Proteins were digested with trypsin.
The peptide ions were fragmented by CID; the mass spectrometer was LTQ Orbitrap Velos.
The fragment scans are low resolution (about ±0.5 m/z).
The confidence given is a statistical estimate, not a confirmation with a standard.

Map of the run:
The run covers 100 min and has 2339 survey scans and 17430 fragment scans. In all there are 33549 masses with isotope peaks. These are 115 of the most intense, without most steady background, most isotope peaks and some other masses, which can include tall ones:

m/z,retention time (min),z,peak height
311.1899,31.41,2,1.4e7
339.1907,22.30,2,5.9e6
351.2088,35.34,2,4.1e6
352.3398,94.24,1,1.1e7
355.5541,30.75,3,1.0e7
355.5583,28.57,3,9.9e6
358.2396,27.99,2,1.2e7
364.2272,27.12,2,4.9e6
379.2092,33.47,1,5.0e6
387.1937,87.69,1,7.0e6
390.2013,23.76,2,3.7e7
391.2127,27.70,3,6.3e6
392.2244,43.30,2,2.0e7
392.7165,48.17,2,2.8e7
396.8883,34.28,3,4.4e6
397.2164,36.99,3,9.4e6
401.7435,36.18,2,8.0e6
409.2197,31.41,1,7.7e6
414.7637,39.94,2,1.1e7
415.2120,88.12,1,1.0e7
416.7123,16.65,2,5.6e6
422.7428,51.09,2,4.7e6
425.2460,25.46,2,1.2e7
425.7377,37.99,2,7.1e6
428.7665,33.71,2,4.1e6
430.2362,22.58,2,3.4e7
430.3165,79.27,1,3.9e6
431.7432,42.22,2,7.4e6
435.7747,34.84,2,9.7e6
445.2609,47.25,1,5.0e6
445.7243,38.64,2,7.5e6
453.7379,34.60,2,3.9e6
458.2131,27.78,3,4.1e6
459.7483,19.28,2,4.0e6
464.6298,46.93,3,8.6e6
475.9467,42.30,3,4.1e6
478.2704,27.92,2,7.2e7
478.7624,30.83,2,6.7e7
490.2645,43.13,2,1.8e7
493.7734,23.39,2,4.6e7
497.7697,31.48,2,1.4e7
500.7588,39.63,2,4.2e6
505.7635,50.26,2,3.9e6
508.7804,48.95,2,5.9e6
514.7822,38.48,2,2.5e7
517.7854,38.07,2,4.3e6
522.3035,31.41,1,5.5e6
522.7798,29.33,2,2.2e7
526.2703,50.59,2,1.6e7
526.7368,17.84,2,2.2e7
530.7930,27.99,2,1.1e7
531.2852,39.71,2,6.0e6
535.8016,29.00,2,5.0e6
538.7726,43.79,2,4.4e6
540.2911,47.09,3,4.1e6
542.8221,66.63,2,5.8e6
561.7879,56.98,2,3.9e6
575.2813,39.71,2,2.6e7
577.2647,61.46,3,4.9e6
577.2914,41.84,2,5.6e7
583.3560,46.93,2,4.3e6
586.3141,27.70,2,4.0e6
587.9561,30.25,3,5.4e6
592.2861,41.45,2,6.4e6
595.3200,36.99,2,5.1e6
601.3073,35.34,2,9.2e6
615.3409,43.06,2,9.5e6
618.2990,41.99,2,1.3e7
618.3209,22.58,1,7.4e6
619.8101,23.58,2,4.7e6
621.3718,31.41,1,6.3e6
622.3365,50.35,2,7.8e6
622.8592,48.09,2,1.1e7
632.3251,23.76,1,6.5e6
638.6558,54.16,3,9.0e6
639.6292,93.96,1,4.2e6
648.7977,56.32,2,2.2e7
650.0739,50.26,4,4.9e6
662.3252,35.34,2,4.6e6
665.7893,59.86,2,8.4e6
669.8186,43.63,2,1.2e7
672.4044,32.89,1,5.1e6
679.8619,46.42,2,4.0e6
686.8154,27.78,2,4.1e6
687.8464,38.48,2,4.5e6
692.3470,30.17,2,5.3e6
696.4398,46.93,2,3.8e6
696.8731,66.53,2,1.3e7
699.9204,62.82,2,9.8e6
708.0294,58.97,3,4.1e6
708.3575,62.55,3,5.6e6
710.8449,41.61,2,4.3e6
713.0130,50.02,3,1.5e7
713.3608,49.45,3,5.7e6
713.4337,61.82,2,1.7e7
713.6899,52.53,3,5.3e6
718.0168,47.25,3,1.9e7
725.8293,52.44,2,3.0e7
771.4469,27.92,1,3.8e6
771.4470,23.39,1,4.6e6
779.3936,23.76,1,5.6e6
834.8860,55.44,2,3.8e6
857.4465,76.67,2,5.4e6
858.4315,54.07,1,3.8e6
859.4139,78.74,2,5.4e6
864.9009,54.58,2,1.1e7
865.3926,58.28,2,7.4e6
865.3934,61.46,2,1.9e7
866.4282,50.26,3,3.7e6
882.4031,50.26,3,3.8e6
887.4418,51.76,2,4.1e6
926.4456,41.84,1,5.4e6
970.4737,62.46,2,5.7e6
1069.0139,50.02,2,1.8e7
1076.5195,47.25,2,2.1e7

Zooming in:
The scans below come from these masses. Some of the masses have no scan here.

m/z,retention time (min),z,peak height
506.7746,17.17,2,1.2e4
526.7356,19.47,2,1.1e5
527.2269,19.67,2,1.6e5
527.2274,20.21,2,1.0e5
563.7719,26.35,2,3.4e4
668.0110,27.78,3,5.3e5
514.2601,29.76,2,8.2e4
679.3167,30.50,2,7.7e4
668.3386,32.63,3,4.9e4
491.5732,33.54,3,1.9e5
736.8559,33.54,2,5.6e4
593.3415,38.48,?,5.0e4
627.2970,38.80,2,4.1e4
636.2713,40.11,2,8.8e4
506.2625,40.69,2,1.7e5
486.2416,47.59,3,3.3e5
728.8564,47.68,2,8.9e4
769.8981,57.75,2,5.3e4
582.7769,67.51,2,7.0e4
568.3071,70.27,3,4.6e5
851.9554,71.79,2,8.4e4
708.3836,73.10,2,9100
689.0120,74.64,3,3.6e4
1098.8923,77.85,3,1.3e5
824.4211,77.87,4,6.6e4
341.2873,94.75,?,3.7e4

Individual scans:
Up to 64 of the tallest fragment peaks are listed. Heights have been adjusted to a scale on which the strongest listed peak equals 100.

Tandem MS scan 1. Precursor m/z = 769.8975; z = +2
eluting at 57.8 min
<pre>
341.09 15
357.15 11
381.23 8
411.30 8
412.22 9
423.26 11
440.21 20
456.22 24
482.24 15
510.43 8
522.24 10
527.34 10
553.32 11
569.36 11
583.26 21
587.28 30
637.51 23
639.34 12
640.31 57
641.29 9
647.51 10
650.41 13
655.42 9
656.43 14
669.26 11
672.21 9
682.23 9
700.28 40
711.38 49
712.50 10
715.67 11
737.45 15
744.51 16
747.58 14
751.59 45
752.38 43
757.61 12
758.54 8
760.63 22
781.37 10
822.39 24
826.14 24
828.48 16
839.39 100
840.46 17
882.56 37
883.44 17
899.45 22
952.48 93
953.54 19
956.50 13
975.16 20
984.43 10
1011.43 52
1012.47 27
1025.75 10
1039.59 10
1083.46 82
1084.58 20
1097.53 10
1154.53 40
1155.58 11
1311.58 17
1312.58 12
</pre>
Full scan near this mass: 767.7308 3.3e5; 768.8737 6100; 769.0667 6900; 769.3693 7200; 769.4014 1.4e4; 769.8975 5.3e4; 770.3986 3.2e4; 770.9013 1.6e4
Candidate: VGDLAMIQAGTTFSK
Chance of being right: 99%
Ion assignments:
mz,ion
839.39,y8
952.48,y9
1083.46,y10
640.31,y6
711.38,y7
700.28,b7
1154.53,y11
587.28,b6
822.39,y8-NH3
456.22,b5
899.45,b9
583.26,y5
1084.58,y10 isotope
953.54,y9 isotope
840.46,y8 isotope
828.48,b8
482.24,y4
956.50,b10
1155.58,y11 isotope
357.15,a4
1039.59,b11-H2O
712.50,y7 isotope
682.23,b7-H2O
641.29,y6 isotope
381.23,y3

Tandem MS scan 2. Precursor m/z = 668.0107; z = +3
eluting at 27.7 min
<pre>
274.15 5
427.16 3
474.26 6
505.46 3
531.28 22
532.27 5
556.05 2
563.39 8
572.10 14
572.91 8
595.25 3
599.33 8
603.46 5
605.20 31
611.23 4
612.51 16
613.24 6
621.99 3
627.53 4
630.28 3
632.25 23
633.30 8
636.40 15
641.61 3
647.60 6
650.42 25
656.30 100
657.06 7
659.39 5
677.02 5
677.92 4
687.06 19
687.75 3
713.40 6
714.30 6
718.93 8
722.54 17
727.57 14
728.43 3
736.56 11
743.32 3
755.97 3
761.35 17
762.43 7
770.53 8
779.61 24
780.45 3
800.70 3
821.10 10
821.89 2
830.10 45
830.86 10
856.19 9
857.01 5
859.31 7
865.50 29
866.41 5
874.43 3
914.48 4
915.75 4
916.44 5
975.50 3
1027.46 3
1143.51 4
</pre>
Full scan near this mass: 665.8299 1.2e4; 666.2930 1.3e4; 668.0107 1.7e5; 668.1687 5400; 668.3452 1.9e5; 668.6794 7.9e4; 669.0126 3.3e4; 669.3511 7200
Candidate: GNTATNATKPATLETGAEVR
Chance of being right: 99%
Ion assignments:
mz,ion
830.10,y16++
605.20,y18-H2O+++
779.61,y15++
632.25,y6
531.28,y5
687.06,y13++
722.54,y14++
761.35,y7
612.51,b13-H2O++
636.40,y12++
572.10,y11++
727.57,b15-H2O++
736.56,b15++
821.10,y16-H2O++
633.30,y6 isotope
859.31,b9
762.43,y7 isotope
474.26,y4
532.27,y5 isotope
274.15,y2
1143.51,y11
914.48,b19++
874.43,y8
975.50,y9
743.32,y7-H2O
1027.46,b11
630.28,b7
427.16,b5-H2O

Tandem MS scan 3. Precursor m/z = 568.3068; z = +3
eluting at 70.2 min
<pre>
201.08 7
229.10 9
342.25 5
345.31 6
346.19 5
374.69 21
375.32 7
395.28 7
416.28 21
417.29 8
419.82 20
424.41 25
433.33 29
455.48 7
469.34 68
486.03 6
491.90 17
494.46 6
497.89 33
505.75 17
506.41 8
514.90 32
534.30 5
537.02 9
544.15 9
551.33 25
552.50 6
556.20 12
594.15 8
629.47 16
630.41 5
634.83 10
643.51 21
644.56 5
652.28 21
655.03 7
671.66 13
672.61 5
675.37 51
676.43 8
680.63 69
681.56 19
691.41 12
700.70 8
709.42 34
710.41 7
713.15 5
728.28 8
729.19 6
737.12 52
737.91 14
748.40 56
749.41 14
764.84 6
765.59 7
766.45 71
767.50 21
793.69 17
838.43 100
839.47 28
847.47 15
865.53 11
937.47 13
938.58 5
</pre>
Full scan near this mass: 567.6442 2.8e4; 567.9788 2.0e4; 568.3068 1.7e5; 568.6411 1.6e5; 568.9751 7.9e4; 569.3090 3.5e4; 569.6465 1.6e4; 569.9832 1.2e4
Candidate: VGEYILYVGGTGVTFK
Chance of being right: 99%
Ion assignments:
mz,ion
838.43,b7
766.45,y8
469.34,b8++
675.37,b6
709.42,y7
497.89,b9++
514.90,y10++
433.33,y9++
839.47,b7 isotope
424.41,y9-H2O++
551.33,y5
767.50,y8 isotope
652.28,y6
374.69,y8-H2O++
505.75,y10-H2O++
847.47,y9-H2O
937.47,b8
691.41,y7-H2O
865.53,y9
676.43,b6 isotope
655.03,b13++
710.41,y7 isotope
395.28,y3
552.50,y5 isotope
938.58,b8 isotope

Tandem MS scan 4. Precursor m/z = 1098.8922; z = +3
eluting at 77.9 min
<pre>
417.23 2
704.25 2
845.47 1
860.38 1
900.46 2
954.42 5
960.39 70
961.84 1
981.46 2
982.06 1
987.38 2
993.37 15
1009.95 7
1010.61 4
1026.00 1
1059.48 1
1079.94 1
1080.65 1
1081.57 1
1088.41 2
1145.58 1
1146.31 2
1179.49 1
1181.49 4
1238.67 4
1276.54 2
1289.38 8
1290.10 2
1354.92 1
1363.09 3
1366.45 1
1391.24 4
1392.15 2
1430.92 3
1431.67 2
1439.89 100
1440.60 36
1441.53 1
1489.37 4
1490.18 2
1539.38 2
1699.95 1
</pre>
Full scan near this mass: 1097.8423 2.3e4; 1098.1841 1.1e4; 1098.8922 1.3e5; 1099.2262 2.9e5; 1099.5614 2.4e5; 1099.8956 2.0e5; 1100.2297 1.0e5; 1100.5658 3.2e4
Candidate: AFVVPGFTDADGVGYVAQGEGVLTVIENGEKR
Chance of being right: 90%
Ion assignments:
mz,ion
1439.89,y28++
960.39,y28+++
993.37,y29+++
1289.38,y25++
1009.95,y19++
1391.24,y27++
1181.49,y23++
1489.37,y29++
1238.67,y24++
1363.09,y26++
1430.92,y28-H2O++
1088.41,y21++
417.23,b4
1699.95,y16

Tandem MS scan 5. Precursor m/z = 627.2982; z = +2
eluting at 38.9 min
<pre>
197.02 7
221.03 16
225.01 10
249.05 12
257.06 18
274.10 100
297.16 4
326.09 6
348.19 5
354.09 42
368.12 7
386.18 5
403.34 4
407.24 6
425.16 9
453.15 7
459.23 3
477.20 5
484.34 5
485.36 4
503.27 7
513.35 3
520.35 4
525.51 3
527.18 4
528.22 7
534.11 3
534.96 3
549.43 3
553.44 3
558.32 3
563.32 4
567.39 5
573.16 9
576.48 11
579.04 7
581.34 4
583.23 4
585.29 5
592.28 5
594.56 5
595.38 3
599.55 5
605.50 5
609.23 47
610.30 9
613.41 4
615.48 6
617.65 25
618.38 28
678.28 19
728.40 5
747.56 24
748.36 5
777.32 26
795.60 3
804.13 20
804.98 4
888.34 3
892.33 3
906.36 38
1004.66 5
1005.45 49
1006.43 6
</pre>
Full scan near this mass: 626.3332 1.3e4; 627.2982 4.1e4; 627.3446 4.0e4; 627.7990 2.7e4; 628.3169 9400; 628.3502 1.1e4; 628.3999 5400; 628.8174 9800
Candidate: TFVEVDEEGTK
Chance of being right: 99%
Ion assignments:
mz,ion
1005.45,y9
906.36,y8
618.38,parent-H2O++
777.32,y7
678.28,y6
221.03,a2
249.05,b2
1006.43,b9
348.19,b3
477.20,b4
563.32,y5
558.32,b5-H2O
459.23,b4-H2O
888.34,y8-H2O

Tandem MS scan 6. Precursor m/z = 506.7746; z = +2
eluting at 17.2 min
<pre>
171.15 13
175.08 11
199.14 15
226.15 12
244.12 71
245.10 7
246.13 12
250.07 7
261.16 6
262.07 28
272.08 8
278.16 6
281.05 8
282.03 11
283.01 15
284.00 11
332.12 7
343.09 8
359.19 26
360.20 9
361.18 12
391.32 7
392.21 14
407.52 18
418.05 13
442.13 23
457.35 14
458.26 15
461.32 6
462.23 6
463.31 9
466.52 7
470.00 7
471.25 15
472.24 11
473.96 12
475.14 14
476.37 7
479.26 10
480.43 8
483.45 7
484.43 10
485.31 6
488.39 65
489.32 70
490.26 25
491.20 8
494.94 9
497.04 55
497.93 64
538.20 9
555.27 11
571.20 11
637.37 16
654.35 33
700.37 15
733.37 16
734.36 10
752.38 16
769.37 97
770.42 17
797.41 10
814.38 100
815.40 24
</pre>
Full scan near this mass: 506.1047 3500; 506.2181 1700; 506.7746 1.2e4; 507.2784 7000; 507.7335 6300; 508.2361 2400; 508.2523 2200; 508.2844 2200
Candidate: VVNNQVDPK
Chance of being right: 99%
Ion assignments:
mz,ion
814.38,y7
769.37,b7
244.12,y2
497.93,parent-H2O++
654.35,b6
359.19,y3
815.40,y7 isotope
770.42,b7 isotope
637.37,b6-NH3
752.38,b7-NH3
199.14,b2
458.26,y4
700.37,y6
457.35,y8++
171.15,a2
226.15,y2-H2O
555.27,b5
797.41,y7-NH3
360.20,y3 isotope

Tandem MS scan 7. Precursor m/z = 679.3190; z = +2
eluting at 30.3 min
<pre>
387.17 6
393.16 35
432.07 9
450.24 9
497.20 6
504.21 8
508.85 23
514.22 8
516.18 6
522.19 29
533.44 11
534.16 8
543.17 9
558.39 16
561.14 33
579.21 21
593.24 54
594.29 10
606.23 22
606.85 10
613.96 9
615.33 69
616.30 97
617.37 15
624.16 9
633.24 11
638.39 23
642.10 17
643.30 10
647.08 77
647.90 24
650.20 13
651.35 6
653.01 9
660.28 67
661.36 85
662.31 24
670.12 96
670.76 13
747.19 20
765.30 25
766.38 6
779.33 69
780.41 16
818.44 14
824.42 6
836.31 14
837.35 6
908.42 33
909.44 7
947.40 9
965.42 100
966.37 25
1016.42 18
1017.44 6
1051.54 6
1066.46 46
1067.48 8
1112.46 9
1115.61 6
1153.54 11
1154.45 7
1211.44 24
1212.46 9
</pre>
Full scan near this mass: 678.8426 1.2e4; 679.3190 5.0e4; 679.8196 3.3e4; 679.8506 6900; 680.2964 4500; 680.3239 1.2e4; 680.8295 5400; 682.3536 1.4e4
Candidate: GAYTGEVSAEM[+15.9949]VK
Chance of being right: 99%
Ion assignments:
mz,ion
965.42,y9
670.12,parent-H2O++
779.33,y7
615.33,y11++
660.28,b7-H2O
593.24,y5
1066.46,y10
393.16,y3 or b4
908.42,y8
561.14,b6-H2O
522.19,y4
966.37,y9 isotope
765.30,b8
1211.44,b12
579.21,b6
780.41,y7 isotope
836.31,b9
594.29,y5 isotope
432.07,b5-H2O
1112.46,b11
947.40,b10-H2O or y9-H2O
450.24,b5
504.21,y4-H2O
1067.48,y10 isotope
909.44,y8 isotope
837.35,b9 isotope
766.38,b8 isotope

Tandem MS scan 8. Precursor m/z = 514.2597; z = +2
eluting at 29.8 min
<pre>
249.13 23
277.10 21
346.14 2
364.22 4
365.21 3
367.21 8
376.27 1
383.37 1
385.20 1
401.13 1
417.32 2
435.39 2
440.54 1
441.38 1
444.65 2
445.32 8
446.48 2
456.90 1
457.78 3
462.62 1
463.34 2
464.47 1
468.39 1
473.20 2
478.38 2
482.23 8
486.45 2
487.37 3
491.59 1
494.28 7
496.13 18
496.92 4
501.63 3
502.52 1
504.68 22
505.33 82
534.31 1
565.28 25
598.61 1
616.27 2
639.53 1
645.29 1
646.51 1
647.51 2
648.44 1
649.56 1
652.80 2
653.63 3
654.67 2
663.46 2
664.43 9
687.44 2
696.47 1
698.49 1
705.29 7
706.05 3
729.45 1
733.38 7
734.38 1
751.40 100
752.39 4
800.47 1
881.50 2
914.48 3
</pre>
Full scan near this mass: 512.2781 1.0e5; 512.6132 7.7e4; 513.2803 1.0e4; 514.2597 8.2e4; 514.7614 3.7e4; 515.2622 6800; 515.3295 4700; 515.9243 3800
Candidate: LYSVAEAM[+15.9949]K
Chance of being right: 99%
Ion assignments:
mz,ion
751.40,y7
505.33,parent-H2O++
565.28,y5
249.13,a2
277.10,b2 or y2-NH3
664.43,y6
445.32,b4-H2O
367.21,y7-H2O++
494.28,y4
733.38,y7-H2O
364.22,b3
752.39,y7 isotope
914.48,y8
457.78,y8++
365.21,y3
463.34,b4
881.50,b8
446.48,b4-H2O isotope

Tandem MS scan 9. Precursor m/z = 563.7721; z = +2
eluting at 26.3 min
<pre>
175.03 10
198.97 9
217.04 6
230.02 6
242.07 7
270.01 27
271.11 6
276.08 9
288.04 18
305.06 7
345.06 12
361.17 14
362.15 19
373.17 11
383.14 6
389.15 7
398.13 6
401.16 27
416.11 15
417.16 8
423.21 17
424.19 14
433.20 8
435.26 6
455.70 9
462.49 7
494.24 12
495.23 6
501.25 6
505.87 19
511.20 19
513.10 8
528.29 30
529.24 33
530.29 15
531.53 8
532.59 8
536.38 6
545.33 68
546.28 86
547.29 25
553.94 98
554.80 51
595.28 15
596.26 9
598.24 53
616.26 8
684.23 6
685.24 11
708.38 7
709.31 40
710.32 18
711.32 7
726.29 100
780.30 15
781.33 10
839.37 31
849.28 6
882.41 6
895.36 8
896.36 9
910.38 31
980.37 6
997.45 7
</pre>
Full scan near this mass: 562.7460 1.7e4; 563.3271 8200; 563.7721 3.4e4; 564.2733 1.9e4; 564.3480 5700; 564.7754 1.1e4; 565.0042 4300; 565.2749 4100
Candidate: DTAIQSSYNK
Chance of being right: 99%
Ion assignments:
mz,ion
726.29,y6
598.24,y5
709.31,y6-NH3
529.24,b5
839.37,y7
910.38,y8
270.01,b3-H2O
401.16,b4
511.20,y4
288.04,b3
710.32,y6-NH3 isotope
530.29,b5 isotope
424.19,y3
494.24,y4-NH3
685.24,b7-H2O
373.17,a4
455.70,y8++
198.97,b2-H2O
616.26,b6
708.38,y6-H2O
980.37,b9
217.04,b2
849.28,b8-NH3
501.25,a5
383.14,b4-H2O

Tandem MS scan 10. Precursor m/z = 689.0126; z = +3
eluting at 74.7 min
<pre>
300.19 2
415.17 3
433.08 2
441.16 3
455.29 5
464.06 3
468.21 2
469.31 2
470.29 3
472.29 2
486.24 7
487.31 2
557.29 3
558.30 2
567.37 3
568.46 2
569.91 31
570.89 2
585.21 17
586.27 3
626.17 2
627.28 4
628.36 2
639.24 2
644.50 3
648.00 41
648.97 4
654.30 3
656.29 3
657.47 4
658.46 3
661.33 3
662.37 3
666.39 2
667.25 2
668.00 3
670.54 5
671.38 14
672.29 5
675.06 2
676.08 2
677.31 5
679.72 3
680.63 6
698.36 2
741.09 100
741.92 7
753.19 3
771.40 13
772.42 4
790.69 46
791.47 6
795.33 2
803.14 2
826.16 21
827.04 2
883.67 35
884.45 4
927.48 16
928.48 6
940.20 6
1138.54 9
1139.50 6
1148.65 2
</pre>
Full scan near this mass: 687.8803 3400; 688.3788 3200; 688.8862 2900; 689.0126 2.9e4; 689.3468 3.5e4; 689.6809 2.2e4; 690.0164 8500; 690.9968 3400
Candidate: DALDAVVSRPPFVSFDDSK
Chance of being right: 99%
Ion assignments:
mz,ion
741.09,y13++
790.69,y14++
648.00,y11++
883.67,y16++
569.91,y10++
826.16,y15++
585.21,b6
927.48,b9
771.40,b8
1138.54,y10
486.24,b5
1139.50,y10 isotope
940.20,y17++
928.48,b9 isotope
772.42,b8 isotope
586.27,b6 isotope
567.37,b6-H2O
415.17,b4
557.29,a6
300.19,b3
487.31,b5 isotope

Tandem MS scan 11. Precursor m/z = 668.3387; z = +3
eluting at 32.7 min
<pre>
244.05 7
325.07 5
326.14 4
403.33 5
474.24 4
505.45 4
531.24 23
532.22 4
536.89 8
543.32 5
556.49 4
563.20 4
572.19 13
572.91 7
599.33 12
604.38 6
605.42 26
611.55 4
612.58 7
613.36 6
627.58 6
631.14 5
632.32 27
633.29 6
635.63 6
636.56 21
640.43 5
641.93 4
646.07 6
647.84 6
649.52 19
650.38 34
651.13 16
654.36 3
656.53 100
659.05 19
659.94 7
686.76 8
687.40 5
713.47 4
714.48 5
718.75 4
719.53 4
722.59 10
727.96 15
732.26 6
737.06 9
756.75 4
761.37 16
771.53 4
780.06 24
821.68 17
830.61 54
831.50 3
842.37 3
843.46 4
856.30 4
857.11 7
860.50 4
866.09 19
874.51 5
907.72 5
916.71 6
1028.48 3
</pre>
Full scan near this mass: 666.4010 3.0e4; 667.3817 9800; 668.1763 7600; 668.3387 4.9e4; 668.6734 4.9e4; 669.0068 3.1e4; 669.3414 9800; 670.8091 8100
Against scan 2, this peptide measures about 0.98 Da heavier. Shared peaks include scan 2's y5, y6, y7, y8, y11++, y12++, y14++ and y15++.
Candidate: GNTATN[+0.9840]ATKPATLETGAEVR
Chance of being right: 98%
Ion assignments:
mz,ion
830.61,y16++
632.32,y6
780.06,y15++
531.24,y5
636.56,y12++
649.52,y19+++
866.09,y17++
821.68,y16-H2O++
761.37,y7
727.96,b15-H2O++
572.19,y11++
722.59,y14++
737.06,b15++
633.29,y6 isotope
732.26,b8
916.71,y18++
403.33,y3
631.14,b7
874.51,y8
474.24,y4
860.50,b9
532.22,y5 isotope
842.37,b9-H2O
1028.48,b11

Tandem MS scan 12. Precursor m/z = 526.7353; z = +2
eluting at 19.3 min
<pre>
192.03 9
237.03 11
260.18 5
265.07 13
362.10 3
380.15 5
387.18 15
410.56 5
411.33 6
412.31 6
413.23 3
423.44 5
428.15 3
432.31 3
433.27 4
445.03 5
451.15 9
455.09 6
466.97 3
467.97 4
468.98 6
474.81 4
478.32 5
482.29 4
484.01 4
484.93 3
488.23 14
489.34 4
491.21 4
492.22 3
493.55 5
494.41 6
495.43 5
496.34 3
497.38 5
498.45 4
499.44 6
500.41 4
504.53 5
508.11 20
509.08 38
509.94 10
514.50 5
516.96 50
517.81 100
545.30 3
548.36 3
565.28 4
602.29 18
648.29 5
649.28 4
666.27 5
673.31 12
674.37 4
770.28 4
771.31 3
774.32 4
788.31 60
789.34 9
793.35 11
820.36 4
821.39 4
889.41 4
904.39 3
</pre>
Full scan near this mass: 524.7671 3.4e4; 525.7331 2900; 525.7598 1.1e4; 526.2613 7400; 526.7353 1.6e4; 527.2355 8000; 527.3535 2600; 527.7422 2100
Candidate: YTDANTPDR
Chance of being right: 99%
Ion assignments:
mz,ion
517.81,parent-H2O++
788.31,y7
602.29,y5
387.18,y3
488.23,y4
265.07,b2
673.31,y6
237.03,a2
789.34,y7 isotope
451.15,b4
380.15,b3
648.29,b6-H2O
666.27,b6
889.41,y8
565.28,b5
770.28,y7-H2O
674.37,y6 isotope
489.34,y4 isotope
362.10,b3-H2O

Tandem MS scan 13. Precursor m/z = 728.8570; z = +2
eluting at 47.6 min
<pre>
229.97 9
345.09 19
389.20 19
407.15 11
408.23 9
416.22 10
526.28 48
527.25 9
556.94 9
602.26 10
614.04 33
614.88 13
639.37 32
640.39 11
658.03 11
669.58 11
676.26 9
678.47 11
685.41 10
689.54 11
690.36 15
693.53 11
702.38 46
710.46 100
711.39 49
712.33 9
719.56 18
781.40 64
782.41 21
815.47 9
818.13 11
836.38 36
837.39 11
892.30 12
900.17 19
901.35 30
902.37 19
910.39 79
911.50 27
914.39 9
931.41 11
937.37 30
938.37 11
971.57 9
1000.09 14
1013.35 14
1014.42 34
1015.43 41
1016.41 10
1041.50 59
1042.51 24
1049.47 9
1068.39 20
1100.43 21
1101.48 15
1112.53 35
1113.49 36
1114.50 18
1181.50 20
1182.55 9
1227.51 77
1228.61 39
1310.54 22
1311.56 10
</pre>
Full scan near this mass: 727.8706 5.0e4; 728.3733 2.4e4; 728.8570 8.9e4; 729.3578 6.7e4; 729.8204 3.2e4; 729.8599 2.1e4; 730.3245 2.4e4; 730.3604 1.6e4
Candidate: TQDAMEAALHLEK
Chance of being right: 99%
Ion assignments:
mz,ion
710.46,y6
910.39,y8
1227.51,y11
781.40,y7
1041.50,y9
711.39,y6 isotope
526.28,y4
1228.61,y11 isotope
1112.53,y10
639.37,y5
911.50,y8 isotope
1042.51,y9 isotope
1310.54,b12
782.41,y7 isotope
1068.39,b10
1181.50,b11
389.20,y3
345.09,b3
931.41,b9
640.39,y5 isotope
678.47,y12++
1311.56,b12 isotope
416.22,b4
556.94,y10++
527.25,y4 isotope
914.39,b9-NH3
676.26,b6
1182.55,b11 isotope
229.97,b2

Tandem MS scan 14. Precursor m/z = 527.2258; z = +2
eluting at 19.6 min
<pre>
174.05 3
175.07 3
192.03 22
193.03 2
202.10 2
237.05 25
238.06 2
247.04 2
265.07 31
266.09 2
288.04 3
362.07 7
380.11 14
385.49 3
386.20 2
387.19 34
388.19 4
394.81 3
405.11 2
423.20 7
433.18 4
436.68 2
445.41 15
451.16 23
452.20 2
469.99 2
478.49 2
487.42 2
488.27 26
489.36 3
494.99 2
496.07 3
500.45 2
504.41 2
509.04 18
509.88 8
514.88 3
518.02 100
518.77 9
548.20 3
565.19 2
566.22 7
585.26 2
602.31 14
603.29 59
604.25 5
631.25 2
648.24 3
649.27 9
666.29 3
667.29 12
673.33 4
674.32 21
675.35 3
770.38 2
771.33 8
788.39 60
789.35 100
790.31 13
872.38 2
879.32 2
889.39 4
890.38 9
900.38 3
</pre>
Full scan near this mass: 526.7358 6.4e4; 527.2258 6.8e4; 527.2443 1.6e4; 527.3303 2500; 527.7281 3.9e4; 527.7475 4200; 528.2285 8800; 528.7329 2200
Against scan 12, this peptide measures about 0.98 Da heavier. Shared peaks include that scan's b2, b3, b4, y3 and y4.
Candidate: YTDAN[+0.9840]TPDR
Chance of being right: 98%
Ion assignments:
mz,ion
518.02,parent-H2O++
789.35,y7
603.29,y5
387.19,y3
265.07,b2
488.27,y4
237.05,a2
451.16,b4
674.32,y6
380.11,b3
790.31,y7 isotope
667.29,b6
649.27,b6-H2O
890.38,y8
771.33,y7-H2O
566.22,b5
362.07,b3-H2O
423.20,a4
604.25,y5 isotope
388.19,y3 isotope
433.18,b4-H2O
675.35,y6 isotope
175.07,y1
489.36,y4 isotope
548.20,b5-H2O
585.26,y5-H2O
452.20,b4 isotope
879.32,b8
872.38,y8-H2O

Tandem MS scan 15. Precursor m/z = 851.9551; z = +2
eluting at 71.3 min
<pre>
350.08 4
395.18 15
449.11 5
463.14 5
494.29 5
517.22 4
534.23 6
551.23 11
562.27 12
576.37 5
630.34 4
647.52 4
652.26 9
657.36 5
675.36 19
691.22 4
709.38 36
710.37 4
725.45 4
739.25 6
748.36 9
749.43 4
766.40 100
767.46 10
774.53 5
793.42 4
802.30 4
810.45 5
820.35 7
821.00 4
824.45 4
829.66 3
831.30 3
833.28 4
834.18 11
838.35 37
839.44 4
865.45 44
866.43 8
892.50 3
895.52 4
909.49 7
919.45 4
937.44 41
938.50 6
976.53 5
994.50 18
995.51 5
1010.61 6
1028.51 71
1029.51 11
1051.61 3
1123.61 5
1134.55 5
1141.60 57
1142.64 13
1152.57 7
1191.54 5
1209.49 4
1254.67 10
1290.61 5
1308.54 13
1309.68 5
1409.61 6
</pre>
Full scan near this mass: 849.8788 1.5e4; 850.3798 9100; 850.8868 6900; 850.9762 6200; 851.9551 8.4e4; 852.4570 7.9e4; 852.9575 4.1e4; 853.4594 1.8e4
Same neutral mass as scan 3, at another charge. Shared peaks include that scan's b7, b8, y3, y5, y6, y7, y8 and y9.
Candidate: VGEYILYVGGTGVTFK
Chance of being right: 99%
Ion assignments:
mz,ion
766.40,y8
1028.51,y10
1141.60,y11
865.45,y9
937.44,b8
838.35,b7
709.38,y7
675.36,b6
994.50,b9
395.18,y3
1308.54,b13
1142.64,y11 isotope
562.27,b5
551.23,y5
1029.51,y10 isotope
1254.67,y12
767.46,y8 isotope
748.36,y8-H2O
652.26,y6
866.43,y9 isotope
820.35,b7-H2O
909.49,a8
1152.57,b11
1409.61,b14
938.50,b8 isotope
1290.61,b13-H2O
1309.68,b13 isotope
810.45,a7
976.53,b9-H2O
1123.61,y11-H2O
995.51,b9 isotope
1134.55,b11-H2O
657.36,b6-H2O
494.29,y4
449.11,b4
1191.54,b12-H2O
919.45,b8-H2O
1209.49,b12
710.37,y7 isotope
839.44,b7 isotope
1051.61,b10

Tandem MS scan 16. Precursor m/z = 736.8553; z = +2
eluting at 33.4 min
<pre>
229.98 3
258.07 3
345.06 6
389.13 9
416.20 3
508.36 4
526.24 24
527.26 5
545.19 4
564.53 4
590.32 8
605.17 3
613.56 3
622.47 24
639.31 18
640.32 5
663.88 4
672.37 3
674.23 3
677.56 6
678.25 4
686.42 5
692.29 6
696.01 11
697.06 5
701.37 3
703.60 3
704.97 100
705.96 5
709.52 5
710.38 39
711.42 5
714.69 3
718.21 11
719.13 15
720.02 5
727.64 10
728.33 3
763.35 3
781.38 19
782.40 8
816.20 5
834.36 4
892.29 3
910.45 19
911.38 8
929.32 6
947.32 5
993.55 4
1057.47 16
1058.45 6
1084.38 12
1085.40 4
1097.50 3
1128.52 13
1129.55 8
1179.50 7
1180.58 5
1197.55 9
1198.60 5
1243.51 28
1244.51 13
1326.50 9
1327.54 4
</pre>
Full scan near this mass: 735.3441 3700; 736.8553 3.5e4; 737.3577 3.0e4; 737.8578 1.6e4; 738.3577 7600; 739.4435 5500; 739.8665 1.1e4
Compared with scan 13, the neutral mass is about 16.00 Da heavier. Shared peaks include that scan's b3, b4, y3, y4, y5, y6, y7 and y8. Shifted by that mass: scan 13's b9 to 947.32, b10 to 1084.38, b11 to 1197.55, b12 to 1326.50, y9 to 1057.47.
Candidate: TQDAM[+15.9949]EAALHLEK
Chance of being right: 99%
Ion assignments:
mz,ion
710.38,y6
1243.51,y11
622.47,y11++
526.24,y4
781.38,y7
910.45,y8
639.31,y5
1057.47,y9
1128.52,y10
1244.51,y11 isotope
1084.38,b10
727.64,parent-H2O++
1326.50,b12
1197.55,b11
389.13,y3
590.32,b11-H2O++
911.38,y8 isotope
782.40,y7 isotope
1129.55,y10 isotope
1179.50,b11-H2O
1058.45,y9 isotope
929.32,b9-H2O
345.06,b3
527.26,y4 isotope
711.42,y6 isotope
947.32,b9
816.20,b8-H2O
1198.60,b11 isotope
640.32,y5 isotope
686.42,y12++
1085.40,b10 isotope
1327.54,b12 isotope
834.36,b8
545.19,b5-H2O
674.23,b6-H2O
416.20,b4
229.98,b2
258.07,y2-H2O

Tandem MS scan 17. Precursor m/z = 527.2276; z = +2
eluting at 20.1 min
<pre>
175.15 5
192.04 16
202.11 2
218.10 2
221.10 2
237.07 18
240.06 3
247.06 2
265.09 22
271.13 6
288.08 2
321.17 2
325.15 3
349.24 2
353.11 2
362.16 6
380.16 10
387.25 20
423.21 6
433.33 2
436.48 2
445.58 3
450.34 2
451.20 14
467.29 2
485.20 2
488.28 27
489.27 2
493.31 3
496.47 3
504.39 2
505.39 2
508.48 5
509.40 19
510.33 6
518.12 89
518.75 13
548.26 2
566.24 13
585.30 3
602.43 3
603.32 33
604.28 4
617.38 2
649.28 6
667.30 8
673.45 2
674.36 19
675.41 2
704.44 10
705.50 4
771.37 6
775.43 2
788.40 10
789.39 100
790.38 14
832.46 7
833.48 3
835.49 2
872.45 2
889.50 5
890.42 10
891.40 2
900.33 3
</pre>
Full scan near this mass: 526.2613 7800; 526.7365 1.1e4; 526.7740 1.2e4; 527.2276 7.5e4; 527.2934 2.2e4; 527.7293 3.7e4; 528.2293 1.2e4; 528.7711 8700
Same precursor as scan 14. Shared peaks include that scan's b6, y1, y3, y4, y5, y6, y7 and y8.
Candidate: YTDAN[+0.9840]TPDR
Chance of being right: 99%
Ion assignments:
mz,ion
789.39,y7
518.12,parent-H2O++
603.32,y5
488.28,y4
265.09,b2
387.25,y3
674.36,y6
237.07,a2
790.38,y7 isotope
451.20,b4
566.24,b5
380.16,b3
890.42,y8
667.30,b6
362.16,b3-H2O
771.37,y7-H2O
649.28,b6-H2O
423.21,a4
175.15,y1
604.28,y5 isotope
585.30,y5-H2O
489.27,y4 isotope
247.06,b2-H2O
891.40,y8 isotope
548.26,b5-H2O
675.41,y6 isotope
872.45,y8-H2O

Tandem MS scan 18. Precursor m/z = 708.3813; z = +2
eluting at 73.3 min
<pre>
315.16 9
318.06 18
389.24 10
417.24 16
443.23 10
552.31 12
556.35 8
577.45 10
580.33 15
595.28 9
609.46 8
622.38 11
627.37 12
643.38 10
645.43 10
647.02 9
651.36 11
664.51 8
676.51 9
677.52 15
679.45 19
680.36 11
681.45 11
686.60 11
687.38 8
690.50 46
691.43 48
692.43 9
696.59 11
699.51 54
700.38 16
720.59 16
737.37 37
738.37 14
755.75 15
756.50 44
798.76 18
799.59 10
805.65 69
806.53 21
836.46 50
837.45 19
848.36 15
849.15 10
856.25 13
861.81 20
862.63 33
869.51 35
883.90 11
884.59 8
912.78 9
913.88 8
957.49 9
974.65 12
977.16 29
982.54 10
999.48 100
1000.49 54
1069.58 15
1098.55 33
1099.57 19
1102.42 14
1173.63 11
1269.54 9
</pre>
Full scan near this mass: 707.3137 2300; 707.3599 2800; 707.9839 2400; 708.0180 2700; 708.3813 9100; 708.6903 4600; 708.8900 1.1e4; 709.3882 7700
Candidate: FGIVYVDFNTLK
Chance of being right: 99%
Ion assignments:
mz,ion
999.48,y8
699.51,parent-H2O++
1000.49,y8 isotope
836.46,y7
737.37,y6
1098.55,y9
679.45,b6
837.45,y7 isotope
1099.57,y9 isotope
318.06,b3
417.24,b4
580.33,b5
738.37,y6 isotope
552.31,a5
622.38,y5
651.36,a6
680.36,b6 isotope
389.24,a4
1269.54,b11

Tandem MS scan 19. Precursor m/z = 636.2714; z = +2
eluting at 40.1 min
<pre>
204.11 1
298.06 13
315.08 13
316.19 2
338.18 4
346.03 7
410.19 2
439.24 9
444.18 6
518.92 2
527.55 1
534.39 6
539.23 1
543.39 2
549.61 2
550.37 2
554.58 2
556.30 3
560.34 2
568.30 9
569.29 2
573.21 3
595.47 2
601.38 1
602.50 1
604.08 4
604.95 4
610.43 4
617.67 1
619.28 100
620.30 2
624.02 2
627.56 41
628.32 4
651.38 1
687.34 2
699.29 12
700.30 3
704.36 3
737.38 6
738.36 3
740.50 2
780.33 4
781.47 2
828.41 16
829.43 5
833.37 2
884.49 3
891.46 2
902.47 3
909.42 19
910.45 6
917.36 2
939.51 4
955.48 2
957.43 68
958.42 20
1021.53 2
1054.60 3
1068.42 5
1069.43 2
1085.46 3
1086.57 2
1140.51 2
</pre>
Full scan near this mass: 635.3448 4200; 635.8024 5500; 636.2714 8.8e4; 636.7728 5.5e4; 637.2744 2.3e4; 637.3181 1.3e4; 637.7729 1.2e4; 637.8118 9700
Candidate: WQEEMETYR
Chance of being right: 99%
Ion assignments:
mz,ion
957.43,y7
627.56,parent-H2O++
958.42,y7 isotope
828.41,y6
298.06,b2-NH3
315.08,b2
699.29,y5
439.24,y3
568.30,y4
444.18,b3
1068.42,y8-NH3
829.43,y6 isotope
338.18,y2
939.51,y7-H2O
1085.46,y8
573.21,b4
556.30,b4-NH3
700.30,y5 isotope
704.36,b5
917.36,b7-NH3
543.39,y8++
569.29,y4 isotope
1086.57,y8 isotope

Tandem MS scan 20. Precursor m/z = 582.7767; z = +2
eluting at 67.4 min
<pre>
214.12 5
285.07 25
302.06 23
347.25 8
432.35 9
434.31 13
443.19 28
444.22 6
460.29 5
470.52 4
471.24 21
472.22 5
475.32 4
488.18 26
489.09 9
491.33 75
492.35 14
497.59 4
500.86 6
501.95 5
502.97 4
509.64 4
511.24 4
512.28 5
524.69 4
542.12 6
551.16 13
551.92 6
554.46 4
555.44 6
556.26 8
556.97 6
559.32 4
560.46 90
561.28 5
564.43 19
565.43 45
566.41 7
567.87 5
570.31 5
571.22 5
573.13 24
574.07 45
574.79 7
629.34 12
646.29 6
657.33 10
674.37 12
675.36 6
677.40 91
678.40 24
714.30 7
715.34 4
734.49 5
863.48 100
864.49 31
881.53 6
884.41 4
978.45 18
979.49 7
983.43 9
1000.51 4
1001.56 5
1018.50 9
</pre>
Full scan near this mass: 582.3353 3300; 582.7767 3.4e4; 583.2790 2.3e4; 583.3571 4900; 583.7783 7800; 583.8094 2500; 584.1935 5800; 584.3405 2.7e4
Candidate: WDWWGSTVK
Chance of being right: 99%
Ion assignments:
mz,ion
863.48,y7
677.40,y6
491.33,y5
574.07,parent-H2O++
864.49,y7 isotope
488.18,b3
678.40,y6 isotope
302.06,b2
471.24,b3-NH3
978.45,y8
492.35,y5 isotope
434.31,y4
674.37,b4
1018.50,b8
432.35,y7++
489.09,b3 isotope
347.25,y3
979.49,y8 isotope
675.36,b4 isotope
646.29,a4
472.22,b3-NH3 isotope
460.29,a3
1000.51,b8-H2O

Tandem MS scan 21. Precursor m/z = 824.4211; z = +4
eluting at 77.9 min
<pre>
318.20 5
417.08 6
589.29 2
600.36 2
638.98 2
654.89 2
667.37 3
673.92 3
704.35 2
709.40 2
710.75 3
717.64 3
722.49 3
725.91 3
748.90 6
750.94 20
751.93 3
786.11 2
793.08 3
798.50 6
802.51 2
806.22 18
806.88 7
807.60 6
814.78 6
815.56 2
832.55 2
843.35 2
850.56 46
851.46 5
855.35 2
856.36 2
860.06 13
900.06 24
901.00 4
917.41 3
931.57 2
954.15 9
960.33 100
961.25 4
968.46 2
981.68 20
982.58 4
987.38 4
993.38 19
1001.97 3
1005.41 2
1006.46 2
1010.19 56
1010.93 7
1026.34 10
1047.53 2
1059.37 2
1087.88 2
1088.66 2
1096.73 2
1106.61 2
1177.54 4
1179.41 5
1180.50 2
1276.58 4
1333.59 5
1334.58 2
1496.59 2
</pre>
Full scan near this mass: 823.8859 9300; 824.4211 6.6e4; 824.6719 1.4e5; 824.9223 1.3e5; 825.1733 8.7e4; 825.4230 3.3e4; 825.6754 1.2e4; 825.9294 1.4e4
The same neutral mass as scan 4, in a different charge state and at about the same time. Recurring here: scan 4's b4, y19++, y28+++ and y29+++.
Candidate: AFVVPGFTDADGVGYVAQGEGVLTVIENGEKR
Chance of being right: 90%
Ion assignments:
mz,ion
960.33,y28+++
1010.19,y19++
850.56,y16++
900.06,y17++
981.68,y18++
750.94,y14++
993.38,y29+++
860.06,y25+++
1026.34,y30+++
954.15,y28-H2O+++
417.08,b4
798.50,b16++
1333.59,b14
318.20,b3
1177.54,b12
1276.58,b13
722.49,y13++
1334.58,b14 isotope
1496.59,b15
1005.41,b10

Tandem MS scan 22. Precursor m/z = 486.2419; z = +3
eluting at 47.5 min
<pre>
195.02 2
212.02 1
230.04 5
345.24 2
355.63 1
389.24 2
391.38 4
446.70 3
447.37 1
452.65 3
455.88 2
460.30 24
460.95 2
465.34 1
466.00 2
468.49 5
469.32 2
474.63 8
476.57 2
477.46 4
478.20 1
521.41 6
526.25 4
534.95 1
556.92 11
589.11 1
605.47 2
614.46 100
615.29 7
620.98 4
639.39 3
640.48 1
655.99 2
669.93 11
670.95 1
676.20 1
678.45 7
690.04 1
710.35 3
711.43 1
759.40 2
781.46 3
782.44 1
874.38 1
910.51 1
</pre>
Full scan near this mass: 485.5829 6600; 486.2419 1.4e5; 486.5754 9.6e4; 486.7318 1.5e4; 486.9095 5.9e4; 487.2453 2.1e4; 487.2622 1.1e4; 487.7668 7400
Same neutral mass as scan 13, at another charge and at about the same time. The peaks in common include scan 13's b6, y4, y5, y6, y7, y8, y10++ and y12++.
Candidate: TQDAMEAALHLEK
Chance of being right: 99%
Ion assignments:
mz,ion
614.46,y11++
556.92,y10++
678.45,y12++
521.41,y9++
230.04,b2
391.38,y7++
526.25,y4
639.39,y5
710.35,y6
781.46,y7
195.02,y3++
676.20,b6
640.48,y5 isotope
782.44,y7 isotope
910.51,y8
711.43,y6 isotope

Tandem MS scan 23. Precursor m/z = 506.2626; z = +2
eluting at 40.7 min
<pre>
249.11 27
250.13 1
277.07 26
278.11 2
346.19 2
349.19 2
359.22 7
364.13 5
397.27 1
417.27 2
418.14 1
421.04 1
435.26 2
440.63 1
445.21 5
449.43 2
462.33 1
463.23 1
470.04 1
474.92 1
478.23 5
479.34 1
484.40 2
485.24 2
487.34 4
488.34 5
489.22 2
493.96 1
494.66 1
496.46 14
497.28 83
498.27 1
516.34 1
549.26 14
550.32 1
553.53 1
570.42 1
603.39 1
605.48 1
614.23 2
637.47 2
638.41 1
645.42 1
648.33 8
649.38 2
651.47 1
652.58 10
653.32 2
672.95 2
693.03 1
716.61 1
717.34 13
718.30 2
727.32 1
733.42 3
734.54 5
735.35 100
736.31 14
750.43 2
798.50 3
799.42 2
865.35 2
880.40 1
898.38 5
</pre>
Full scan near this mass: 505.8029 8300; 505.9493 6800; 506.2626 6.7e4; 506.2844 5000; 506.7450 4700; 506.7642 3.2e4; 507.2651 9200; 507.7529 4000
Relative to scan 8, the neutral mass is about 15.99 Da lighter. The peaks in common include that scan's b3. Shifted by that mass: that scan's y4 to 478.23, y5 to 549.26, y6 to 648.33, y7 to 735.35, y8 to 898.38.
Candidate: LYSVAEAMK
Chance of being right: 99%
Ion assignments:
mz,ion
735.35,y7
497.28,parent-H2O++
249.11,a2
277.07,b2
549.26,y5
736.31,y7 isotope
717.34,y7-H2O
648.33,y6
359.22,y7-H2O++
364.13,b3
734.54,b7
445.21,b4-H2O
898.38,y8
478.23,y4
278.11,y2
649.38,y6 isotope
550.32,y5 isotope
479.34,y4 isotope

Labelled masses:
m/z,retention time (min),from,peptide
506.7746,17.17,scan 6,VVNNQVDPK
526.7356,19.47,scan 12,YTDANTPDR
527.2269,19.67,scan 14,YTDAN[+0.9840]TPDR
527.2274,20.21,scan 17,YTDAN[+0.9840]TPDR
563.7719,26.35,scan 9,DTAIQSSYNK
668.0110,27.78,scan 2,GNTATNATKPATLETGAEVR
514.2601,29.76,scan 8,LYSVAEAM[+15.9949]K
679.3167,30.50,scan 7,GAYTGEVSAEM[+15.9949]VK
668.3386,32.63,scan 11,GNTATN[+0.9840]ATKPATLETGAEVR
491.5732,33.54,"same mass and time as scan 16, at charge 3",TQDAM[+15.9949]EAALHLEK
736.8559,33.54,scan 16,TQDAM[+15.9949]EAALHLEK
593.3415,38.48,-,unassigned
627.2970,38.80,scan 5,TFVEVDEEGTK
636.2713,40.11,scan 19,WQEEMETYR
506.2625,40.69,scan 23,LYSVAEAMK
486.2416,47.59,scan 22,TQDAMEAALHLEK
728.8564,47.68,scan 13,TQDAMEAALHLEK
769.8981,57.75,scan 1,VGDLAMIQAGTTFSK
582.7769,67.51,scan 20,WDWWGSTVK
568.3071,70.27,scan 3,VGEYILYVGGTGVTFK
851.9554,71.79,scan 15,VGEYILYVGGTGVTFK
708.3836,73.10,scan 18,FGIVYVDFNTLK
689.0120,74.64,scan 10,DALDAVVSRPPFVSFDDSK
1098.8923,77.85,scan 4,AFVVPGFTDADGVGYVAQGEGVLTVIENGEKR
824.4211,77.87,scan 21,AFVVPGFTDADGVGYVAQGEGVLTVIENGEKR
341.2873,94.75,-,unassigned